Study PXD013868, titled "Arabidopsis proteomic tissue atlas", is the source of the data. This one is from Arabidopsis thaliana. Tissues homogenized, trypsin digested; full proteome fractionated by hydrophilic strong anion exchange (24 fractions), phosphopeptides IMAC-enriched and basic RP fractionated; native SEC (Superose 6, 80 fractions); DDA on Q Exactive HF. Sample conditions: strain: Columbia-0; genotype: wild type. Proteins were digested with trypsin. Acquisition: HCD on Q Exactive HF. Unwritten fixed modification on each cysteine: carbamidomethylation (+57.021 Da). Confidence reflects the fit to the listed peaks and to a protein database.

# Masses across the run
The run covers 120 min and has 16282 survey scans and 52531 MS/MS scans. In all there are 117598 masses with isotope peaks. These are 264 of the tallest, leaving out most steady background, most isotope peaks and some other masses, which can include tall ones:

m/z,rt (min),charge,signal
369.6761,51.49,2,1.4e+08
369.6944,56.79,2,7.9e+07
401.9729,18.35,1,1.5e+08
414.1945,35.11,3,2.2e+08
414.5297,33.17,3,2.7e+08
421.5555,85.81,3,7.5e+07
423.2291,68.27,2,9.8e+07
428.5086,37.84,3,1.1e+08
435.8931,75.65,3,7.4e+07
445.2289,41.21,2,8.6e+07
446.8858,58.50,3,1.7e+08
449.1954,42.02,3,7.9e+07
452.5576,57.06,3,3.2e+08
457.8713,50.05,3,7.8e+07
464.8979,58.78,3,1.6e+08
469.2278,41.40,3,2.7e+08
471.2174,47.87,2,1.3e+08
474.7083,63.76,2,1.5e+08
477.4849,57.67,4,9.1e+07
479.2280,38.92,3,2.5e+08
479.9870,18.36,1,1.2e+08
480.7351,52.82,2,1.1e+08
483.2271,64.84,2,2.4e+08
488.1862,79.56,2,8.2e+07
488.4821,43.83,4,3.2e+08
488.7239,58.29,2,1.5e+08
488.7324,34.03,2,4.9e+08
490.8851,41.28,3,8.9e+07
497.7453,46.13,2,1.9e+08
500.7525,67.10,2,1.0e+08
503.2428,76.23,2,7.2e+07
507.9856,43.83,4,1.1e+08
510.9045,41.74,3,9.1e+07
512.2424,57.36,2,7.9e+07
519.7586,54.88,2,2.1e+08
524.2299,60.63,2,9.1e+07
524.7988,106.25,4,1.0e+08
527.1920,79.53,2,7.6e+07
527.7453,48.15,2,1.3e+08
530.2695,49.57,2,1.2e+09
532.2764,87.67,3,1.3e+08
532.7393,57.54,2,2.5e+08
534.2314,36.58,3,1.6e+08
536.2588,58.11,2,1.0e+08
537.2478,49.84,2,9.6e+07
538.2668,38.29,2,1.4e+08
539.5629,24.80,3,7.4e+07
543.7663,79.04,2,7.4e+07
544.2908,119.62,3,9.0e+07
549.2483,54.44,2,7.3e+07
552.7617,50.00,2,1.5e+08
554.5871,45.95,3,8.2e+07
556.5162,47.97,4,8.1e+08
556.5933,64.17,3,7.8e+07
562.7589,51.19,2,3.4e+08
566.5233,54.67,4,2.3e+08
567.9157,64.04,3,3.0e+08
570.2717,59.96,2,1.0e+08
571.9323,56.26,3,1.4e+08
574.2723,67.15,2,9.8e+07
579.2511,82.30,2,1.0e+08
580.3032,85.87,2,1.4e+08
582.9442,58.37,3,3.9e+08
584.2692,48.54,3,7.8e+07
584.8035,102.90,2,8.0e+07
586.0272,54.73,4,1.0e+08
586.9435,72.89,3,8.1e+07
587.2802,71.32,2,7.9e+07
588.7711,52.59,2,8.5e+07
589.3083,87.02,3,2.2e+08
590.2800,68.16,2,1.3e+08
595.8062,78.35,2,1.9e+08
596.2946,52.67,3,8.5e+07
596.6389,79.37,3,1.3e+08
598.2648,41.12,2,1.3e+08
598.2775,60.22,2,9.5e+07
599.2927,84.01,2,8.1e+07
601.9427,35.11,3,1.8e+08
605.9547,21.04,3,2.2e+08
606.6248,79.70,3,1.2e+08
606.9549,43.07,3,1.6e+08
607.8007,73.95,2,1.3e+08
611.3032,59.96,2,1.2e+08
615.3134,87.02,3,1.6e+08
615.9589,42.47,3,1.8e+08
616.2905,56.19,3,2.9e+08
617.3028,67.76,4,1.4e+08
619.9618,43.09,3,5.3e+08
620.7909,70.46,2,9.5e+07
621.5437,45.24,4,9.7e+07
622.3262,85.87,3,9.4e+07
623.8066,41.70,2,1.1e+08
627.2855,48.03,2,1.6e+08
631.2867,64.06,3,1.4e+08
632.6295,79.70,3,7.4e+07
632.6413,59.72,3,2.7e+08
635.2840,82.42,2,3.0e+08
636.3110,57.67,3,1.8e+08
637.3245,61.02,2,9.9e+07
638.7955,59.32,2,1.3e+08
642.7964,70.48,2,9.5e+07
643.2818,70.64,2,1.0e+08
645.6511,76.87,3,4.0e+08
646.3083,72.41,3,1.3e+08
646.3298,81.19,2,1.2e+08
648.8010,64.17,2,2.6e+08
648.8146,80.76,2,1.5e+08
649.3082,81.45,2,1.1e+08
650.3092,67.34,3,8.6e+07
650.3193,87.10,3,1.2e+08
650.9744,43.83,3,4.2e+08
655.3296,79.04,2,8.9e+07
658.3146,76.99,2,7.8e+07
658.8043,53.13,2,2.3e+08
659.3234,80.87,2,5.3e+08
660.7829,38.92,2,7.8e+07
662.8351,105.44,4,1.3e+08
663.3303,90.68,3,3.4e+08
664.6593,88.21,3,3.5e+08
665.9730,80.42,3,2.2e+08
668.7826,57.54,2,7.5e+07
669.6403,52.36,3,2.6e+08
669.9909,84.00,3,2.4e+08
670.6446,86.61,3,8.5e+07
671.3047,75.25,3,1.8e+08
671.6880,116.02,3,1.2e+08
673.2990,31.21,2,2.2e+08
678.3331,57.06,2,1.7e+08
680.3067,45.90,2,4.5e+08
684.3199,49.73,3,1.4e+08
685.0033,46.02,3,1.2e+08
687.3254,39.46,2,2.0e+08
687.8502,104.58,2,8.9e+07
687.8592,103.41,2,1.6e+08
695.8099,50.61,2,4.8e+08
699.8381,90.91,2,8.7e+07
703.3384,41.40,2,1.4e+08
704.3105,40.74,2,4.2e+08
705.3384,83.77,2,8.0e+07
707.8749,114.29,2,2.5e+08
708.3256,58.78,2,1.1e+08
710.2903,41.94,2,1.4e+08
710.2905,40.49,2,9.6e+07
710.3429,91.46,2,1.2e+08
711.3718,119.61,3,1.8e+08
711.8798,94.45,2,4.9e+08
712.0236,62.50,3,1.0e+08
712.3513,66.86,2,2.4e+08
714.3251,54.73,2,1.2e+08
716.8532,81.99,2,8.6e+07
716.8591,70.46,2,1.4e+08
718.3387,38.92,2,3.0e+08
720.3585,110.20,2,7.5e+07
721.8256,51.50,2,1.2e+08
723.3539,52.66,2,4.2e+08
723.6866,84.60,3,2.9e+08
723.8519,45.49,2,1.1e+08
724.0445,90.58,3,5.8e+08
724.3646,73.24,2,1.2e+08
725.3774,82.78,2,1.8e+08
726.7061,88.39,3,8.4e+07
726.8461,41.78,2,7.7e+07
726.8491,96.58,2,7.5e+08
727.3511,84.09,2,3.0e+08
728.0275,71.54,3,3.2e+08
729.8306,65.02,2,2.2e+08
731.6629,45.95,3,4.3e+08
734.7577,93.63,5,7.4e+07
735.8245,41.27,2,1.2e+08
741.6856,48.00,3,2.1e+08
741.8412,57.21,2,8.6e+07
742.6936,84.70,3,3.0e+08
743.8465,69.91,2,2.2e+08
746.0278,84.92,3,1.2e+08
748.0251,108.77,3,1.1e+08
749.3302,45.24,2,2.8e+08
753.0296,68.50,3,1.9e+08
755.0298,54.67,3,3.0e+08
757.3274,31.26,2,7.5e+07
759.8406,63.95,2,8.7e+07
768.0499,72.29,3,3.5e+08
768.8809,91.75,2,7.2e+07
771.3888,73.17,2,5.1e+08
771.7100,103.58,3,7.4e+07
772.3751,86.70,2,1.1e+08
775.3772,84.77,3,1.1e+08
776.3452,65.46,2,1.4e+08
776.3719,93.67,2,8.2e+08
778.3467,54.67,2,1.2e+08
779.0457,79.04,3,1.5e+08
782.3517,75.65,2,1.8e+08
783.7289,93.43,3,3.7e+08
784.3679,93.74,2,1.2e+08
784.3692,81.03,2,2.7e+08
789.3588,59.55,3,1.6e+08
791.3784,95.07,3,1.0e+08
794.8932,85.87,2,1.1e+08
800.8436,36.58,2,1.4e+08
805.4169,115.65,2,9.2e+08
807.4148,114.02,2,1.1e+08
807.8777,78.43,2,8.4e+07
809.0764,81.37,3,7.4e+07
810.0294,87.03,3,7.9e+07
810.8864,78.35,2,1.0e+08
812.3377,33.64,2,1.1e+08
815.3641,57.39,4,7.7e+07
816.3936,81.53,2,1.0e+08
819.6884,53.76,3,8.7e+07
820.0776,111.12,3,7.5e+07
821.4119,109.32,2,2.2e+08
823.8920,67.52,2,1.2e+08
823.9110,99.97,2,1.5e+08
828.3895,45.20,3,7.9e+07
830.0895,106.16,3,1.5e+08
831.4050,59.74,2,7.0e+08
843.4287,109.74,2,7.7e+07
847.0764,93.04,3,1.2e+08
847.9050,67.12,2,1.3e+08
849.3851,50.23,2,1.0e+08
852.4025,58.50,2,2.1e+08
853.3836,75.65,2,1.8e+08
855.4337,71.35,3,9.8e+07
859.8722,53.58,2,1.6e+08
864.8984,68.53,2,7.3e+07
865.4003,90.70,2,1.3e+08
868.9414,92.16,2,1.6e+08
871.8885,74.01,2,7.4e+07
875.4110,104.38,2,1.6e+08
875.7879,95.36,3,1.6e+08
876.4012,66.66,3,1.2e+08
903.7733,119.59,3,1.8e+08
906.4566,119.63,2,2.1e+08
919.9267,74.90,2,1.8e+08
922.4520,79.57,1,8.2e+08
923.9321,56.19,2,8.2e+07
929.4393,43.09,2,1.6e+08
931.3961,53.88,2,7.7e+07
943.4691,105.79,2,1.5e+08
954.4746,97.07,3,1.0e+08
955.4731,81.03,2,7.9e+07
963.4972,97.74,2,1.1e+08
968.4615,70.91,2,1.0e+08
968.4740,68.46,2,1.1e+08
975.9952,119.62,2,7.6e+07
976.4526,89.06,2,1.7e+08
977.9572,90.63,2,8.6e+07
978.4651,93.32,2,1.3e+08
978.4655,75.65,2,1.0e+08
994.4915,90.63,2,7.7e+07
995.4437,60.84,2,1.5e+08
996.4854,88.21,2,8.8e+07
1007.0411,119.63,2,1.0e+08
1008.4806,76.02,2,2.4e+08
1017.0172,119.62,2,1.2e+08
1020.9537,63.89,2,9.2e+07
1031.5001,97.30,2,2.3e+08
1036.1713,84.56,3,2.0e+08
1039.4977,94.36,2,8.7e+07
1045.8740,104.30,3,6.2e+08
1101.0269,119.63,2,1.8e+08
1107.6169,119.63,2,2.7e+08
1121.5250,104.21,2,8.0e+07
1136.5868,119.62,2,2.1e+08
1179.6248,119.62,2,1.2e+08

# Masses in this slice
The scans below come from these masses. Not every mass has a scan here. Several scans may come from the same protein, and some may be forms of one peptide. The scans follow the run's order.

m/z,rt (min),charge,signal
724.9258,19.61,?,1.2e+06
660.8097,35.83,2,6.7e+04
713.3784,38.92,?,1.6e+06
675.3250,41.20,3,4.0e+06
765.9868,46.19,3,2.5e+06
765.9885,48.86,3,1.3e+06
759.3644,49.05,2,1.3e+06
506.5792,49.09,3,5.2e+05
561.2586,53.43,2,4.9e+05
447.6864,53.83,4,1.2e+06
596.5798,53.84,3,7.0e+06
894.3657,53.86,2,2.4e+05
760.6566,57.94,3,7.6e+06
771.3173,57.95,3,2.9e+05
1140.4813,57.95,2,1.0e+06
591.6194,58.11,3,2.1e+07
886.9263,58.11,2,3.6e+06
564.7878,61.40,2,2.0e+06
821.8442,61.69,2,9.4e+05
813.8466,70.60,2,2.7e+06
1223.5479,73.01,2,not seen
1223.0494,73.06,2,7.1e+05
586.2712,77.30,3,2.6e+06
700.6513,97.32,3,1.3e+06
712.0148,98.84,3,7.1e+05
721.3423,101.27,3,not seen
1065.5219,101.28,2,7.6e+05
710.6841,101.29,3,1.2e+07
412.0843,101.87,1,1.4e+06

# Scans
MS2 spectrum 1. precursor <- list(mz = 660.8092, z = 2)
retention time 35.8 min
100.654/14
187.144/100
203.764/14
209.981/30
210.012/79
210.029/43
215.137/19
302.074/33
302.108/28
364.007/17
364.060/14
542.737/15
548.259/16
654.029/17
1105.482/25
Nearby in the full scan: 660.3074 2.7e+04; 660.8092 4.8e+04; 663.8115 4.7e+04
Peptide: TLEDIWEEER selected as M+1 - 35%
From: ELMO domain-containing protein (C24_LOCUS11476, A0A5S9X8S3), if the peptide is right
Annotation:
1105.482 → y8
215.137 → b2
187.144 → a2

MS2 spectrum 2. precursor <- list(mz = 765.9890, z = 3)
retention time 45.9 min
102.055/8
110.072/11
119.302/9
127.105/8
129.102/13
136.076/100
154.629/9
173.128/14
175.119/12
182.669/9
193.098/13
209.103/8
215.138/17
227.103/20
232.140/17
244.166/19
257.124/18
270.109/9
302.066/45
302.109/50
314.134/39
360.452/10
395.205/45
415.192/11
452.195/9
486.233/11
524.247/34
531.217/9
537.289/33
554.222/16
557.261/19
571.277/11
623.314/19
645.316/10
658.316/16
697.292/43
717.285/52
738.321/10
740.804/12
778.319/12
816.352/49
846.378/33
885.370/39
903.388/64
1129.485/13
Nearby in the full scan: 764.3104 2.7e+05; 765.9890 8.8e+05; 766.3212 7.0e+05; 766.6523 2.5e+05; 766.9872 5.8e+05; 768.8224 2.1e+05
Peptide: HASEEYVSPESSM(+15.99)GMTAASAHT - 98%
From: AFP homolog 2 (AFPH2, Q9SV55)
Annotation:
257.124 → y2
415.192 → y4
486.233 → y5
557.261 → y6
658.316 → y7
846.378 → y9
697.292 → y14^2+
740.804 → y15^2+
209.103 → b2
554.222 → b5
717.285 → b6
816.352 → b7
903.388 → b8
452.195 → b8^2+
1129.485 → b10
102.055 → y1-H2O
885.370 → b8-H2O
227.103 → int. PE
314.134 → int. SPE
110.072 → immonium H
136.076 → immonium Y

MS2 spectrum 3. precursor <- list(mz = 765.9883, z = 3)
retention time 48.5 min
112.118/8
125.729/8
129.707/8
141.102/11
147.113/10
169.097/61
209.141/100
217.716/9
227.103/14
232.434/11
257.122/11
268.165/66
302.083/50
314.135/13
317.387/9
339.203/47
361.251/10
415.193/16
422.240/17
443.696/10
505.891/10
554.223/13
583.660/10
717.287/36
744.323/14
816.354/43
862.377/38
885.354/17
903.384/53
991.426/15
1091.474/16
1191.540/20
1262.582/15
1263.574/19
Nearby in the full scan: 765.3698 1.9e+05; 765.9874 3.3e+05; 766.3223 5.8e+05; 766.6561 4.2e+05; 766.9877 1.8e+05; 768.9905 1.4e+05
Same precursor as scan 2, but 3 min later. A modification may sit on another residue here, which would move the fragments between the two sites. The peaks in common include that scan's b5, b6, b7, b8, y2 and y4.
Peptide: HASEEYVSPESSMGM(+15.99)TAASAHT - 90%
From: AFP homolog 2 (AFPH2, Q9SV55)
Annotation:
257.122 → y2
415.193 → y4
862.377 → y9
554.223 → b5
717.287 → b6
816.354 → b7
903.384 → b8
314.135 → int. SPE

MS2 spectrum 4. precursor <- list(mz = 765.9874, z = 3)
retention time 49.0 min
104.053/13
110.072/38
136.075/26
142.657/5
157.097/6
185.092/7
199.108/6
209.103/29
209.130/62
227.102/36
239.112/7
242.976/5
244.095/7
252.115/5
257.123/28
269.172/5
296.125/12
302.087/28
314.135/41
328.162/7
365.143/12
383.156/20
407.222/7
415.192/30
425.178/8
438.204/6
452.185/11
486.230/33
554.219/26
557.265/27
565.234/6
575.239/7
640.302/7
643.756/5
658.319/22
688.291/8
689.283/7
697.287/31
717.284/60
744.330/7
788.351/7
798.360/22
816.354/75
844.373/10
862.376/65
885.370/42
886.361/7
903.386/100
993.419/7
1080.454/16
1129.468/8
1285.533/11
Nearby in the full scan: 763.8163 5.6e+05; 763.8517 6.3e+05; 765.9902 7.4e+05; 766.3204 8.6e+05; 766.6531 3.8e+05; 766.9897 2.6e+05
The same precursor as scan 3. The peaks in common include that scan's b5, b6, b7, b8, y2, y4 and y9.
Peptide: HASEEYVSPESSMGM(+15.99)TAASAHT - 98%
From: AFP homolog 2 (AFPH2, Q9SV55)
Annotation:
257.123 → y2
328.162 → y3
415.192 → y4
486.230 → y5
557.265 → y6
658.319 → y7
862.376 → y9
993.419 → y10
1080.454 → y11
697.287 → y14^2+
209.103 → b2
425.178 → b4
554.219 → b5
717.284 → b6
816.354 → b7
903.386 → b8
1129.468 → b10
565.234 → b10^2+
239.112 → y2-H2O
640.302 → y7-H2O
844.373 → y9-H2O
575.239 → y12-H2O^2+
688.291 → y14-H2O^2+
885.370 → b8-H2O
1285.533 → b12-H2O
157.097 → int. SP-CO
185.092 → int. SP
199.108 → int. PE-CO
227.102 → int. PE
296.125 → int. SPE-H2O
314.135 → int. SPE
104.053 → immonium M
110.072 → immonium H
136.075 → immonium Y

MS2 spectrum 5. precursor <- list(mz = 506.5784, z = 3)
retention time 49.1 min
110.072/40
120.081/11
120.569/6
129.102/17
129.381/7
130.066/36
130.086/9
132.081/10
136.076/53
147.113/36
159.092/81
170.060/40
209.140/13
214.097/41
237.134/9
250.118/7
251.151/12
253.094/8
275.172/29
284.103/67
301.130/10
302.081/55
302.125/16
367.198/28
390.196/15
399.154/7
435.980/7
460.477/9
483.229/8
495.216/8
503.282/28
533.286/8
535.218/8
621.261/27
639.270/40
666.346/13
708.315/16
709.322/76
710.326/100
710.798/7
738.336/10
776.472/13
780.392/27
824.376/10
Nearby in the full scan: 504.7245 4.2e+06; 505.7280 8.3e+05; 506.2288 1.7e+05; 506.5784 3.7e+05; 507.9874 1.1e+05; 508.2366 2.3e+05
Peptide: HLEDGSVNYIDGAK - 99%
From: KRR-R motif-containing protein 1 (AT9943_LOCUS18663, A0A7G2F802)
Annotation:
147.113 → y1
275.172 → y3
390.196 → y4
503.282 → y5
666.346 → y6
780.392 → y7
251.151 → b2
495.216 → b4
639.270 → b6
738.336 → b7
129.102 → y1-H2O
130.086 → y1-NH3
621.261 → b6-H2O
110.072 → immonium H
136.076 → immonium Y

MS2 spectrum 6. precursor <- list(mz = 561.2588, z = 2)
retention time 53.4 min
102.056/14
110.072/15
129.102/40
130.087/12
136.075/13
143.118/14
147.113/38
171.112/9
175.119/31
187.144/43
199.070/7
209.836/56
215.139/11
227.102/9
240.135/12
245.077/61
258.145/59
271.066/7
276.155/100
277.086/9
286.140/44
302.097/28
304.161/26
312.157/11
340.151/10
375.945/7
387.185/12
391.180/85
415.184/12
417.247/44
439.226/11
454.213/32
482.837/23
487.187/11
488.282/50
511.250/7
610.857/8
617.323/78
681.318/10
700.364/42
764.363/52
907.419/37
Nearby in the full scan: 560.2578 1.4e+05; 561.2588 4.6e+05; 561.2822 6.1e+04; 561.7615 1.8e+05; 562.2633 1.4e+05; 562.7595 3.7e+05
Peptide: EDIM(+15.99)EAIER - 99%
From: Probable inactive ATP-dependent zinc metalloprotease FTSHI 3, chloroplastic (FTSHI3, Q9M895)
Annotation:
175.119 → y1
304.161 → y2
417.247 → y3
488.282 → y4
617.323 → y5
764.363 → y6
439.226 → y7^2+
245.077 → b2
700.364 → y6-CH4SO
340.151 → b3-H2O
487.187 → b4-H2O
102.056 → a1

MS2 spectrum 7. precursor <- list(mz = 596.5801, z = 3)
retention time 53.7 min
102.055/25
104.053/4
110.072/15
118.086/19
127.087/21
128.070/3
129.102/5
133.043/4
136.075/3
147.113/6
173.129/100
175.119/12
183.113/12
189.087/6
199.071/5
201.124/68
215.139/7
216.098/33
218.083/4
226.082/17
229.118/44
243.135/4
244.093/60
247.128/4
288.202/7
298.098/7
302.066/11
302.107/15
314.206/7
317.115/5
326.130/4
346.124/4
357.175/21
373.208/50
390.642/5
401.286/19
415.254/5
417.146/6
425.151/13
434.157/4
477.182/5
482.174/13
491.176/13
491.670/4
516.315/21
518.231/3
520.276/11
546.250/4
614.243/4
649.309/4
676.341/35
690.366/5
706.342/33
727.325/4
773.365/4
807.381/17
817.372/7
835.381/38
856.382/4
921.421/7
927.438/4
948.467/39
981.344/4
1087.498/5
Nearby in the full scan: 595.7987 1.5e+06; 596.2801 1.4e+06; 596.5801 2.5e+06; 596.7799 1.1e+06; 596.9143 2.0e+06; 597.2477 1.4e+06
Peptide: HCHSEESNMCDLLR - 99%
From: Alcohol dehydrogenase class-P (ADH1, P06525)
Annotation:
175.119 → y1
288.202 → y2
401.286 → y3
516.315 → y4
676.341 → y5
807.381 → y6
921.421 → y7
298.098 → b2
218.083 → b3^2+
390.642 → b6^2+
434.157 → b7^2+
981.344 → b8
491.176 → b8^2+
417.146 → b3-H2O
317.115 → b5-H2O^2+
425.151 → b7-H2O^2+
482.174 → b8-H2O^2+
346.124 → int. SEE
102.055 → immonium E
104.053 → immonium M
110.072 → immonium H
133.043 → immonium C(cam)
Probable co-eluting peptide: NELEGEFPEK (2+, m/z 596.28): y1 147.113, b2 244.093, b3 357.175, y3 373.208, y4 520.276, y6 706.342, y7 835.381, y8 948.467

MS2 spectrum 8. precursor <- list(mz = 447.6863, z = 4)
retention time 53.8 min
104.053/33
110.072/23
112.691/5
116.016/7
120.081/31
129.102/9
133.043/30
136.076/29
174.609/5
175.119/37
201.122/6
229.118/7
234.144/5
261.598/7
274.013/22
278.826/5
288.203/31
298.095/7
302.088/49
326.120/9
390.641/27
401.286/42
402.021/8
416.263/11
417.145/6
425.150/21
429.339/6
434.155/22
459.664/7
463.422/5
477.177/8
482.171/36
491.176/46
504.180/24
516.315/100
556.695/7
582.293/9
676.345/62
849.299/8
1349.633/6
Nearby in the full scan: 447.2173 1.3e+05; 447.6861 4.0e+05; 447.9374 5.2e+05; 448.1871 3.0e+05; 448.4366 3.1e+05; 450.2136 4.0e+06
Same neutral mass as scan 7, at another charge and at about the same time. Recurring here: that scan's b6^2+, b7^2+, b8^2+, y1, y2, y3, y4 and y5.
Peptide: HCHSEESNMCDLLR - 99%
From: Alcohol dehydrogenase class-P (ADH1, P06525)
Annotation:
175.119 → y1
288.203 → y2
401.286 → y3
516.315 → y4
676.345 → y5
298.095 → b2
261.598 → b4^2+
326.120 → b5^2+
390.641 → b6^2+
434.155 → b7^2+
491.176 → b8^2+
556.695 → b9^2+
417.145 → b3-H2O
504.180 → b4-H2O
849.299 → b7-H2O
425.150 → b7-H2O^2+
482.171 → b8-H2O^2+
201.122 → int. DL-CO
229.118 → int. DL
104.053 → immonium M
110.072 → immonium H
133.043 → immonium C(cam)

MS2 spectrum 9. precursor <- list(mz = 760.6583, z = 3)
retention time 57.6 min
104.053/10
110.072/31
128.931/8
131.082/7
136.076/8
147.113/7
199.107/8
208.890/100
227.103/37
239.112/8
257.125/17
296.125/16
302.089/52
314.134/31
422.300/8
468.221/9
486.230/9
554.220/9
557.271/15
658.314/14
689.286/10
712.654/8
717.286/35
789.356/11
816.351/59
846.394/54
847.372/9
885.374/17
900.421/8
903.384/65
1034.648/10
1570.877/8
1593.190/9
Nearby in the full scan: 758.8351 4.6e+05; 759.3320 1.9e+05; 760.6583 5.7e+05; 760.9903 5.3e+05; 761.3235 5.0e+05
Compared with scan 4, this peptide measures about 15.99 Da lighter. Shared peaks include that scan's b5, b6, b7, b8, y2, y5, y6 and y7. Shifted by that mass, divided by the ion's charge: scan 4's y14^2+ to 689.286.
Peptide: HASEEYVSPESSMGMTAASAHT - 90%
From: AFP homolog 2 (AFPH2, Q9SV55)
Annotation:
257.125 → y2
486.230 → y5
557.271 → y6
658.314 → y7
789.356 → y8
689.286 → y14^2+
554.220 → b5
717.286 → b6
816.351 → b7
903.384 → b8
239.112 → y2-H2O
468.221 → y5-H2O
885.374 → b8-H2O
199.107 → int. PE-CO
227.103 → int. PE
296.125 → int. SPE-H2O
314.134 → int. SPE
104.053 → immonium M
110.072 → immonium H
136.076 → immonium Y

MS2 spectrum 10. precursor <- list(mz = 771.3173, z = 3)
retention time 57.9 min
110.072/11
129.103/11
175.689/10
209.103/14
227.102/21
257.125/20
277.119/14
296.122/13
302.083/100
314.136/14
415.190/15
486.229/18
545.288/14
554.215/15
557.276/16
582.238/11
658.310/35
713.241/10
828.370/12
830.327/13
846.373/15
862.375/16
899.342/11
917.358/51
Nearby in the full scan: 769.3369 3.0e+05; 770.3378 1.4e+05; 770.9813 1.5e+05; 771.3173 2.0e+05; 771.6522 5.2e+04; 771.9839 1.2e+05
Relative to scan 2, this peptide measures about 15.98 Da heavier. The peaks in common include scan 2's b2, b5, y2, y4, y5 and y7. Shifted by that mass: that scan's y9 to 862.375.
Peptide: HASEEYVSPESSM(+15.99)GM(+15.99)TAASAHT - 90%
From: AFP homolog 2 (AFPH2, Q9SV55)
Annotation:
257.125 → y2
415.190 → y4
486.229 → y5
557.276 → y6
658.310 → y7
862.375 → y9
209.103 → b2
554.215 → b5
296.122 → int. SPE-H2O
314.136 → int. SPE
110.072 → immonium H

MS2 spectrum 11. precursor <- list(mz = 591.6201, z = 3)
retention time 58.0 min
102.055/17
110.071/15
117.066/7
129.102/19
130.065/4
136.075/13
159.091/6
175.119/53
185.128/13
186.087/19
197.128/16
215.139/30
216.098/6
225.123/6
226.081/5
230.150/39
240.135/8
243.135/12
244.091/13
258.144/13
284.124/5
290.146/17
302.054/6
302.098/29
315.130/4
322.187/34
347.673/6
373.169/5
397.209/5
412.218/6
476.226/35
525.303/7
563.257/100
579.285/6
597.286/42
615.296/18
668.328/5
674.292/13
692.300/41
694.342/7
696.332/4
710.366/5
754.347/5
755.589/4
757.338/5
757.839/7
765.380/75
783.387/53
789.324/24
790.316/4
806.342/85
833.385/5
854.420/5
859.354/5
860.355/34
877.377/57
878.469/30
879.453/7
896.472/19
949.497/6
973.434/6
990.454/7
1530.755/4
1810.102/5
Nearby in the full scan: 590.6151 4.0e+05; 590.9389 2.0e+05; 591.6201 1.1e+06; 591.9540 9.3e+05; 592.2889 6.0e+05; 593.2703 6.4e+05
Peptide: ELEKDPALANESWDR - 99%
From: KRR-R motif-containing protein 1 (AT9943_LOCUS18663, A0A7G2F802)
Annotation:
175.119 → y1
290.146 → y2
476.226 → y3
563.257 → y4
692.300 → y5
806.342 → y6
877.377 → y7
243.135 → b2
615.296 → b5
783.387 → b7
896.472 → b8
674.292 → y5-H2O
789.324 → y6-NH3
860.355 → y7-NH3
973.434 → y8-NH3
225.123 → b2-H2O
597.286 → b5-H2O
694.342 → b6-H2O
347.673 → b6-H2O^2+
765.380 → b7-H2O
878.469 → b8-H2O
879.453 → b8-NH3
949.497 → b9-H2O
102.055 → a1
215.139 → a2
185.128 → int. AL
186.087 → int. AN
216.098 → int. NE-CO
226.081 → int. NE-H2O
230.150 → int. EK-CO
240.135 → int. EK-H2O
244.091 → int. NE
258.144 → int. EK
284.124 → int. DPA
315.130 → int. ANE
373.169 → int. EKD
397.209 → int. DPAL
412.218 → int. KDPA
159.091 → immonium W

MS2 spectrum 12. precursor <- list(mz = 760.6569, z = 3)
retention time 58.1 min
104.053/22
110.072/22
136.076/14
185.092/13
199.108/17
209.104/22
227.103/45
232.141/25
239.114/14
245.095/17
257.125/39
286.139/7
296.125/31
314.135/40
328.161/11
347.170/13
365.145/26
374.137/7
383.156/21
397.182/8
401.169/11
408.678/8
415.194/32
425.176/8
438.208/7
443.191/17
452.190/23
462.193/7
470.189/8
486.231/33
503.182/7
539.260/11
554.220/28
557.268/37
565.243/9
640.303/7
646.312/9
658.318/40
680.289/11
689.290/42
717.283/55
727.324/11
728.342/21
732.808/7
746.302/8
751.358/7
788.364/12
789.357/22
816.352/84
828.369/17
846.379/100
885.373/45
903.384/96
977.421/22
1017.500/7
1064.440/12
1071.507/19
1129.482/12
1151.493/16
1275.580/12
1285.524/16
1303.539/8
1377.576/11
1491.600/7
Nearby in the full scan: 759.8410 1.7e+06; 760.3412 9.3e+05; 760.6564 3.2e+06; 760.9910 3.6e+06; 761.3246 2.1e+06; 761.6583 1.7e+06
The same precursor as scan 9. The peaks in common include scan 9's b7, b8, y2, y5, y6, y7, y8 and y14^2+.
Peptide: HASEEYVSPESSMGMTAASAHT - 99%
From: AFP homolog 2 (AFPH2, Q9SV55)
Annotation:
257.125 → y2
328.161 → y3
415.194 → y4
486.231 → y5
557.268 → y6
658.318 → y7
789.357 → y8
846.379 → y9
977.421 → y10
1064.440 → y11
1151.493 → y12
1377.576 → y14
689.290 → y14^2+
732.808 → y15^2+
209.104 → b2
425.176 → b4
554.220 → b5
717.283 → b6
816.352 → b7
408.678 → b7^2+
903.384 → b8
452.190 → b8^2+
1129.482 → b10
565.243 → b10^2+
1303.539 → b12
1491.600 → b14
746.302 → b14^2+
239.114 → y2-H2O
397.182 → y4-H2O
539.260 → y6-H2O
640.303 → y7-H2O
828.369 → y9-H2O
680.289 → y14-H2O^2+
885.373 → b8-H2O
443.191 → b8-H2O^2+
1285.524 → b12-H2O
185.092 → int. SP
199.108 → int. PE-CO
227.103 → int. PE
296.125 → int. SPE-H2O
314.135 → int. SPE
401.169 → int. SPES
104.053 → immonium M
110.072 → immonium H
136.076 → immonium Y

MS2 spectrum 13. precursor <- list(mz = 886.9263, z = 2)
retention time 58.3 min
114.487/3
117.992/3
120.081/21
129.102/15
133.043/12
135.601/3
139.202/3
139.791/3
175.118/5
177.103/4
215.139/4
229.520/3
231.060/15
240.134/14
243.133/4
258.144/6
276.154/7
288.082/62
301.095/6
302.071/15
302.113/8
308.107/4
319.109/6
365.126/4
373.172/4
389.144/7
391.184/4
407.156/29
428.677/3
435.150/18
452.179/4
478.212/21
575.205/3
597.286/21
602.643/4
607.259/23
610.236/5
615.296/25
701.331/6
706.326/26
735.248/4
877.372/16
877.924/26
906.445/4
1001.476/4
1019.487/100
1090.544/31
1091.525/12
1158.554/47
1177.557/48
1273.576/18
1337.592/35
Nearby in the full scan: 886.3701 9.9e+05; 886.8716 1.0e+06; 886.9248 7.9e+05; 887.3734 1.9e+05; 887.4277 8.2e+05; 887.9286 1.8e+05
The same neutral mass as scan 11, in a different charge state and at about the same time. Recurring here: scan 11's b2, b5, y1 and y7.
Peptide: ELEKDPALANESWDR - 90%
From: KRR-R motif-containing protein 1 (AT9943_LOCUS18663, A0A7G2F802)
Annotation:
175.118 → y1
877.372 → y7
1158.554 → y10
1273.576 → y11
243.133 → b2
615.296 → b5
597.286 → b5-H2O
215.139 → a2
877.924 → prec-H2O^2+
373.172 → int. EKD
389.144 → int. SWD

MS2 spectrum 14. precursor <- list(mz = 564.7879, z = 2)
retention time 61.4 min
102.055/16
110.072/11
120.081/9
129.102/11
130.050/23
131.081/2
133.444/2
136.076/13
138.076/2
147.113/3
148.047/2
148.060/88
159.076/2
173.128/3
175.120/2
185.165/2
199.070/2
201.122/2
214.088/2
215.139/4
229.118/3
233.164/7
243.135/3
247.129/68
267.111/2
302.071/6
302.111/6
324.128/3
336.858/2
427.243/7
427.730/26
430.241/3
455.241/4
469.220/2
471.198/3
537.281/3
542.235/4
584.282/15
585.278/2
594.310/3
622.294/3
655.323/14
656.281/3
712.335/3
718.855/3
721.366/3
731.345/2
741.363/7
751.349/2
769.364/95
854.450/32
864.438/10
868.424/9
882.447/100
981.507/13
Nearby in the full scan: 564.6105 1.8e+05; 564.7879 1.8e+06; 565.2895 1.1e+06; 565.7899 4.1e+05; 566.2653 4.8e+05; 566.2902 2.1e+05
Peptide: IFGHEAGGIVE - 99%
From: Alcohol dehydrogenase class-P (ADH1, P06525)
Annotation:
148.060 → y1
247.129 → y2
868.424 → y9
455.241 → b4
584.282 → b5
655.323 → b6
712.335 → b7
769.364 → b8
882.447 → b9
981.507 → b10
130.050 → y1-H2O
229.118 → y2-H2O
751.349 → b8-H2O
864.438 → b9-H2O
233.164 → a2
427.243 → a4
741.363 → a8
854.450 → a9
267.111 → int. HE
324.128 → int. GHE
471.198 → int. FGHE
102.055 → immonium E
110.072 → immonium H
120.081 → immonium F

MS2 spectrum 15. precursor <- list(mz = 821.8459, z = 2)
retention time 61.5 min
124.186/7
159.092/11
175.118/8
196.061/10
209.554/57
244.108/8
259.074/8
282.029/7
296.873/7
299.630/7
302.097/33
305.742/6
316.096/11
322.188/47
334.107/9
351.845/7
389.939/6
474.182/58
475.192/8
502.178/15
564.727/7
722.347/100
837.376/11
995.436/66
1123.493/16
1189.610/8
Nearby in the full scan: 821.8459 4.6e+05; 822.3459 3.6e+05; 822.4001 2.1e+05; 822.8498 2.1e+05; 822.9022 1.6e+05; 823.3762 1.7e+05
Peptide: EM(+15.99)GWQGTDPSTDFR - 99%
From: ELMO domain-containing protein (C24_LOCUS11476, A0A5S9X8S3)
Annotation:
175.118 → y1
322.188 → y2
722.347 → y6
837.376 → y7
995.436 → y9
1123.493 → y10
334.107 → b3
259.074 → b2-H2O
316.096 → b3-H2O
502.178 → b4-H2O
244.108 → int. GW
159.092 → immonium W

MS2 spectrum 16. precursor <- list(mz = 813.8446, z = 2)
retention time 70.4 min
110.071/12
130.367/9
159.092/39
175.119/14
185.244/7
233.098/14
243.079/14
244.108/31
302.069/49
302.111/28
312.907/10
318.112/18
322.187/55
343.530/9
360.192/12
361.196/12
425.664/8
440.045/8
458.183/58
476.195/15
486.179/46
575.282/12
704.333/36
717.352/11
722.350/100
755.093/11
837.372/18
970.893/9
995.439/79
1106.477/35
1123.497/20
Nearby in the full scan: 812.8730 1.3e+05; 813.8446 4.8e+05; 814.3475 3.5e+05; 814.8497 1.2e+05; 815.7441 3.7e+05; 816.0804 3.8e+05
Relative to scan 15, this peptide measures about 16.00 Da lighter. The peaks in common include scan 15's y1, y2, y6, y7, y9 and y10. Moved by the same mass: scan 15's b3 to 318.112.
Peptide: EMGWQGTDPSTDFR - 99%
From: ELMO domain-containing protein (C24_LOCUS11476, A0A5S9X8S3)
Annotation:
175.119 → y1
322.187 → y2
722.350 → y6
837.372 → y7
995.439 → y9
1123.497 → y10
318.112 → b3
704.333 → y6-H2O
1106.477 → y10-NH3
243.079 → b2-H2O
486.179 → b4-H2O
233.098 → a2
244.108 → int. GW
159.092 → immonium W

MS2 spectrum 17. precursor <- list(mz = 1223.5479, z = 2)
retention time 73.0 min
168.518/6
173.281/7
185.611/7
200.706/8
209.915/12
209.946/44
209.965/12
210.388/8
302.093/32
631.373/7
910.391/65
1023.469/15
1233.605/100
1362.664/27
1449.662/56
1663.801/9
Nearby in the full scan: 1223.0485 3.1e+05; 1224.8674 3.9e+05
Peptide: YDATDSETLSEPLLGSSSTDNSR selected as M+1 - 90%
From: ELMO domain-containing protein (C24_LOCUS11476, A0A5S9X8S3)
Annotation:
910.391 → y9
1023.469 → y10
1233.605 → y12
1362.664 → y13
1449.662 → y14
1663.801 → y16

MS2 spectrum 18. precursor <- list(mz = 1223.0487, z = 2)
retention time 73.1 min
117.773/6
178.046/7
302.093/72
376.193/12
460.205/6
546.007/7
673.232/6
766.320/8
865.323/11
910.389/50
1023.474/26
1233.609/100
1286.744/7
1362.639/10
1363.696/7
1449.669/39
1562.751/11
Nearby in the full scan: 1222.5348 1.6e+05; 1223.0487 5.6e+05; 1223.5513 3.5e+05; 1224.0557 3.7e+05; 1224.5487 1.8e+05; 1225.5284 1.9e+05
Peptide: YDATDSETLSEPLLGSSSTDNSR - 90%
From: ELMO domain-containing protein (C24_LOCUS11476, A0A5S9X8S3)
Annotation:
376.193 → y3
766.320 → y7
910.389 → y9
1023.474 → y10
1233.609 → y12
1362.639 → y13
1449.669 → y14
1562.751 → y15
865.323 → b8-H2O

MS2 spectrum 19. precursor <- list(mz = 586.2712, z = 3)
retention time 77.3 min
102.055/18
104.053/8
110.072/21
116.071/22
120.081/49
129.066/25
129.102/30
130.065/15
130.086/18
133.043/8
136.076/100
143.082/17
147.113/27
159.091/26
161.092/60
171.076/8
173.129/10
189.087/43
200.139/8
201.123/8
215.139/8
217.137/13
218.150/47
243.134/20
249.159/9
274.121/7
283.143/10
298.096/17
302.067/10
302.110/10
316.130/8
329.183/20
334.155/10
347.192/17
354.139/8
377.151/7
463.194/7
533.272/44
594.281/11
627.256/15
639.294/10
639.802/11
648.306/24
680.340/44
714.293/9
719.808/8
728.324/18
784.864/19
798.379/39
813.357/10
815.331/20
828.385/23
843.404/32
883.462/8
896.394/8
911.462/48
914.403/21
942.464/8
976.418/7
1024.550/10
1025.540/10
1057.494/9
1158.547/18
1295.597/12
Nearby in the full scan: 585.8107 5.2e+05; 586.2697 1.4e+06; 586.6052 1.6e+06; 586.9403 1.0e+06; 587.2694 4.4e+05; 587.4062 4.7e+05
Peptide: TSLCHTDVYFWEAK - 99%
From: Alcohol dehydrogenase class-P (ADH1, P06525)
Annotation:
147.113 → y1
218.150 → y2
347.192 → y3
533.272 → y4
680.340 → y5
843.404 → y6
942.464 → y7
1057.494 → y8
1158.547 → y9
1295.597 → y10
648.306 → y10^2+
728.324 → y11^2+
784.864 → y12^2+
828.385 → y13^2+
189.087 → b2
815.331 → b7
914.403 → b8
129.102 → y1-H2O
130.086 → y1-NH3
200.139 → y2-H2O
201.123 → y2-NH3
329.183 → y3-H2O
639.294 → y10-H2O^2+
719.808 → y11-NH3^2+
171.076 → b2-H2O
896.394 → b8-H2O
161.092 → a2
274.121 → int. LC
298.096 → int. CH
316.130 → int. WE
334.155 → int. FW
354.139 → int. HTD
463.194 → int. FWE
102.055 → immonium E
110.072 → immonium H
120.081 → immonium F
133.043 → immonium C(cam)
136.076 → immonium Y
159.091 → immonium W
639.802 → y10-H2O^2+ 13C

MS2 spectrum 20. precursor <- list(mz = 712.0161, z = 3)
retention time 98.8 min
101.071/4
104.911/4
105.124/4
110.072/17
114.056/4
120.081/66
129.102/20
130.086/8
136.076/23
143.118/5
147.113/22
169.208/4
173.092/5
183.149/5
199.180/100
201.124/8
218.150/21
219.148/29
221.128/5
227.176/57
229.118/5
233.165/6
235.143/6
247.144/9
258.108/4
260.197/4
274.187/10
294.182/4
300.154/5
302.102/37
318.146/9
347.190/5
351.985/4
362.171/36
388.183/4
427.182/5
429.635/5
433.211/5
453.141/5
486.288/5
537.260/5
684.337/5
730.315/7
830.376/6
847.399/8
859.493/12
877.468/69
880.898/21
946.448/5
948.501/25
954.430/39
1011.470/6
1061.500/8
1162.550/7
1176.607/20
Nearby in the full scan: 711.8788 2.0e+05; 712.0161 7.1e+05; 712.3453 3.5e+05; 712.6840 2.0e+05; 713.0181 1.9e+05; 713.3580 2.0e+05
Relative to scan 19, the neutral mass is about 377.23 Da heavier. Shared peaks include that scan's y1, y2 and y3.
Peptide: ILFTSLCHTDVYFW(+3.99)EAK - 90%
From: Alcohol dehydrogenase class-P (ADH1, P06525)
Annotation:
147.113 → y1
218.150 → y2
347.190 → y3
537.260 → y4
684.337 → y5
847.399 → y6
1061.500 → y8
1162.550 → y9
730.315 → y11^2+
830.376 → y13^2+
880.898 → y14^2+
954.430 → y15^2+
227.176 → b2
129.102 → y1-H2O
130.086 → y1-NH3
201.124 → y2-NH3
199.180 → a2
110.072 → immonium H
120.081 → immonium F
136.076 → immonium Y

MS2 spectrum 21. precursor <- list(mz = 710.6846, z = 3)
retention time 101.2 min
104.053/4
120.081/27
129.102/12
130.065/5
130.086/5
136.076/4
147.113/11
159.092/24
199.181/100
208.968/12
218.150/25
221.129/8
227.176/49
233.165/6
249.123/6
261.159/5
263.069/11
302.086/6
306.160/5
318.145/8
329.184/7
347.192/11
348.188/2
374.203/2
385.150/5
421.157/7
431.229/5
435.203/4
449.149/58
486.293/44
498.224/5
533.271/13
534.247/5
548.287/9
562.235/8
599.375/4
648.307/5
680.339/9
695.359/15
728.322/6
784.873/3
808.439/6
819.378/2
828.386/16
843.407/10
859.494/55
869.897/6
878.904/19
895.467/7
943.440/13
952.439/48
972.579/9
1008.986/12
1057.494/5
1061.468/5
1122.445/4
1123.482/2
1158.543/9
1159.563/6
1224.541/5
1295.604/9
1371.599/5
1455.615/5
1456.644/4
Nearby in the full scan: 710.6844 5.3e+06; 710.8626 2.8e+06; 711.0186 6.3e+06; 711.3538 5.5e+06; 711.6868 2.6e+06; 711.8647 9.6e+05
Relative to scan 20, this peptide measures about 3.99 Da lighter. Shared peaks include that scan's b2, y1, y2 and y3. Moved by the same mass: scan 20's y4 to 533.271, y5 to 680.339, y6 to 843.407, y8 to 1057.494, y9 to 1158.543.
Peptide: ILFTSLCHTDVYFWEAK - 99%
From: Alcohol dehydrogenase class-P (ADH1, P06525)
Annotation:
147.113 → y1
218.150 → y2
347.192 → y3
533.271 → y4
680.339 → y5
843.407 → y6
1057.494 → y8
1158.543 → y9
1295.604 → y10
648.307 → y10^2+
728.322 → y11^2+
784.873 → y12^2+
828.386 → y13^2+
878.904 → y14^2+
952.439 → y15^2+
1008.986 → y16^2+
227.176 → b2
129.102 → y1-H2O
130.086 → y1-NH3
329.184 → y3-H2O
819.378 → y13-H2O^2+
869.897 → y14-H2O^2+
943.440 → y15-H2O^2+
199.181 → a2
221.129 → int. FT-CO
233.165 → int. LF-CO
249.123 → int. FT
261.159 → int. LF
120.081 → immonium F
136.076 → immonium Y
159.092 → immonium W
Probable co-eluting peptide: M(+15.99)DWLPYIPIEK (2+, m/z 710.86): b2 263.069, b3 449.149, y4 486.293, b4 562.235, y5 599.375, y7 859.494, y8 972.579

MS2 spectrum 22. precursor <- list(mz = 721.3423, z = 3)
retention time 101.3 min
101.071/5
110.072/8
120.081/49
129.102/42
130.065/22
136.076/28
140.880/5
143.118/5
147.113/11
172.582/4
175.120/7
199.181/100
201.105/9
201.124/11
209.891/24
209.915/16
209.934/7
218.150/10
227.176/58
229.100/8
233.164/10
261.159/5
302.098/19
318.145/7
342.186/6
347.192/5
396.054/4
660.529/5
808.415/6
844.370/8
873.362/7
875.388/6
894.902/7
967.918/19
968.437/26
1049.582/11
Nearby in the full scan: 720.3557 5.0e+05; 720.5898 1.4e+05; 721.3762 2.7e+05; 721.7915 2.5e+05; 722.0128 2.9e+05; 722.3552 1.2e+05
Peptide: ILFTSLCHTDVYFW(+31.99)EAK - 40%
From: Alcohol dehydrogenase class-P (ADH1, P06525), if the peptide is right
Annotation:
147.113 → y1
218.150 → y2
347.192 → y3
875.388 → y6
844.370 → y13^2+
894.902 → y14^2+
968.437 → y15^2+
227.176 → b2
129.102 → y1-H2O
201.124 → y2-NH3
199.181 → a2
233.164 → int. LF-CO
261.159 → int. LF
110.072 → immonium H
120.081 → immonium F
136.076 → immonium Y

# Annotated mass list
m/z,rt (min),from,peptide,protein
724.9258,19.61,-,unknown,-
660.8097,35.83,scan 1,TLEDIWEEER selected as M+1 (only a guess),"ELMO domain-containing protein (A0A5S9X8S3), if the peptide is right"
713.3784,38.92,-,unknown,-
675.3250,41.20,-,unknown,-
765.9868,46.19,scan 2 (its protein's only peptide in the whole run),HASEEYVSPESSM(+15.99)GMTAASAHT,AFPH2 (rests on one peptide)
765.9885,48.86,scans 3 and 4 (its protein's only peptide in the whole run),HASEEYVSPESSMGM(+15.99)TAASAHT,AFPH2 (rests on one peptide)
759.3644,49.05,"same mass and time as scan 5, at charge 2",HLEDGSVNYIDGAK,KRR-R motif-containing protein 1 (A0A7G2F802)
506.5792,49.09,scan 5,HLEDGSVNYIDGAK,KRR-R motif-containing protein 1 (A0A7G2F802)
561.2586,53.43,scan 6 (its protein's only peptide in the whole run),EDIM(+15.99)EAIER,FTSHI3 (rests on one peptide)
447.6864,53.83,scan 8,HCHSEESNMCDLLR,ADH1
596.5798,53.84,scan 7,HCHSEESNMCDLLR,ADH1
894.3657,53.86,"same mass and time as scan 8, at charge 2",HCHSEESNMCDLLR,ADH1
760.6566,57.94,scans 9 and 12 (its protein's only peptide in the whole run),HASEEYVSPESSMGMTAASAHT,AFPH2 (rests on one peptide)
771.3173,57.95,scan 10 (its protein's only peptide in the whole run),HASEEYVSPESSM(+15.99)GM(+15.99)TAASAHT,AFPH2 (rests on one peptide)
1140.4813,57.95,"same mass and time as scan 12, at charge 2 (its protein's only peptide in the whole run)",HASEEYVSPESSMGMTAASAHT,AFPH2 (rests on one peptide)
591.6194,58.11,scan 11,ELEKDPALANESWDR,KRR-R motif-containing protein 1 (A0A7G2F802)
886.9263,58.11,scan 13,ELEKDPALANESWDR,KRR-R motif-containing protein 1 (A0A7G2F802)
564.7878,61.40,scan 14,IFGHEAGGIVE,ADH1
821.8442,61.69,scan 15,EM(+15.99)GWQGTDPSTDFR,ELMO domain-containing protein (A0A5S9X8S3)
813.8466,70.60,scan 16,EMGWQGTDPSTDFR,ELMO domain-containing protein (A0A5S9X8S3)
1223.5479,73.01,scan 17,YDATDSETLSEPLLGSSSTDNSR selected as M+1,ELMO domain-containing protein (A0A5S9X8S3)
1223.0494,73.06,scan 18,YDATDSETLSEPLLGSSSTDNSR,ELMO domain-containing protein (A0A5S9X8S3)
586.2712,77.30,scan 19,TSLCHTDVYFWEAK,ADH1
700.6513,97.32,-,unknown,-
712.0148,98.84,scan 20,ILFTSLCHTDVYFW(+3.99)EAK,ADH1
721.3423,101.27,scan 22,ILFTSLCHTDVYFW(+31.99)EAK (only a guess),"ADH1, if the peptide is right"
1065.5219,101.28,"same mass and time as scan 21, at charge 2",ILFTSLCHTDVYFWEAK,ADH1
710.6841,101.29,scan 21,ILFTSLCHTDVYFWEAK,ADH1
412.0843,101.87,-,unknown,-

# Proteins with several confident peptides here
- Scans 5, 11 and 13: 2 peptides of KRR-R motif-containing protein 1 (AT9943_LOCUS18663, A0A7G2F802). These scans cover residues 227-241 and 1591-1604 of its 1776 residues.
- Scans 7, 8, 14, 19, 20 and 21: 4 peptides of Alcohol dehydrogenase class-P (ADH1, P06525). These scans cover residues 41-57, 66-76 and 104-117 of its 379 residues. Scan 22 may belong here too.
- Scans 15, 16, 17 and 18: 2 peptides of ELMO domain-containing protein (C24_LOCUS11476, A0A5S9X8S3). These scans cover residues 45-67 and 193-206 of its 345 residues. Scan 1 may belong here too.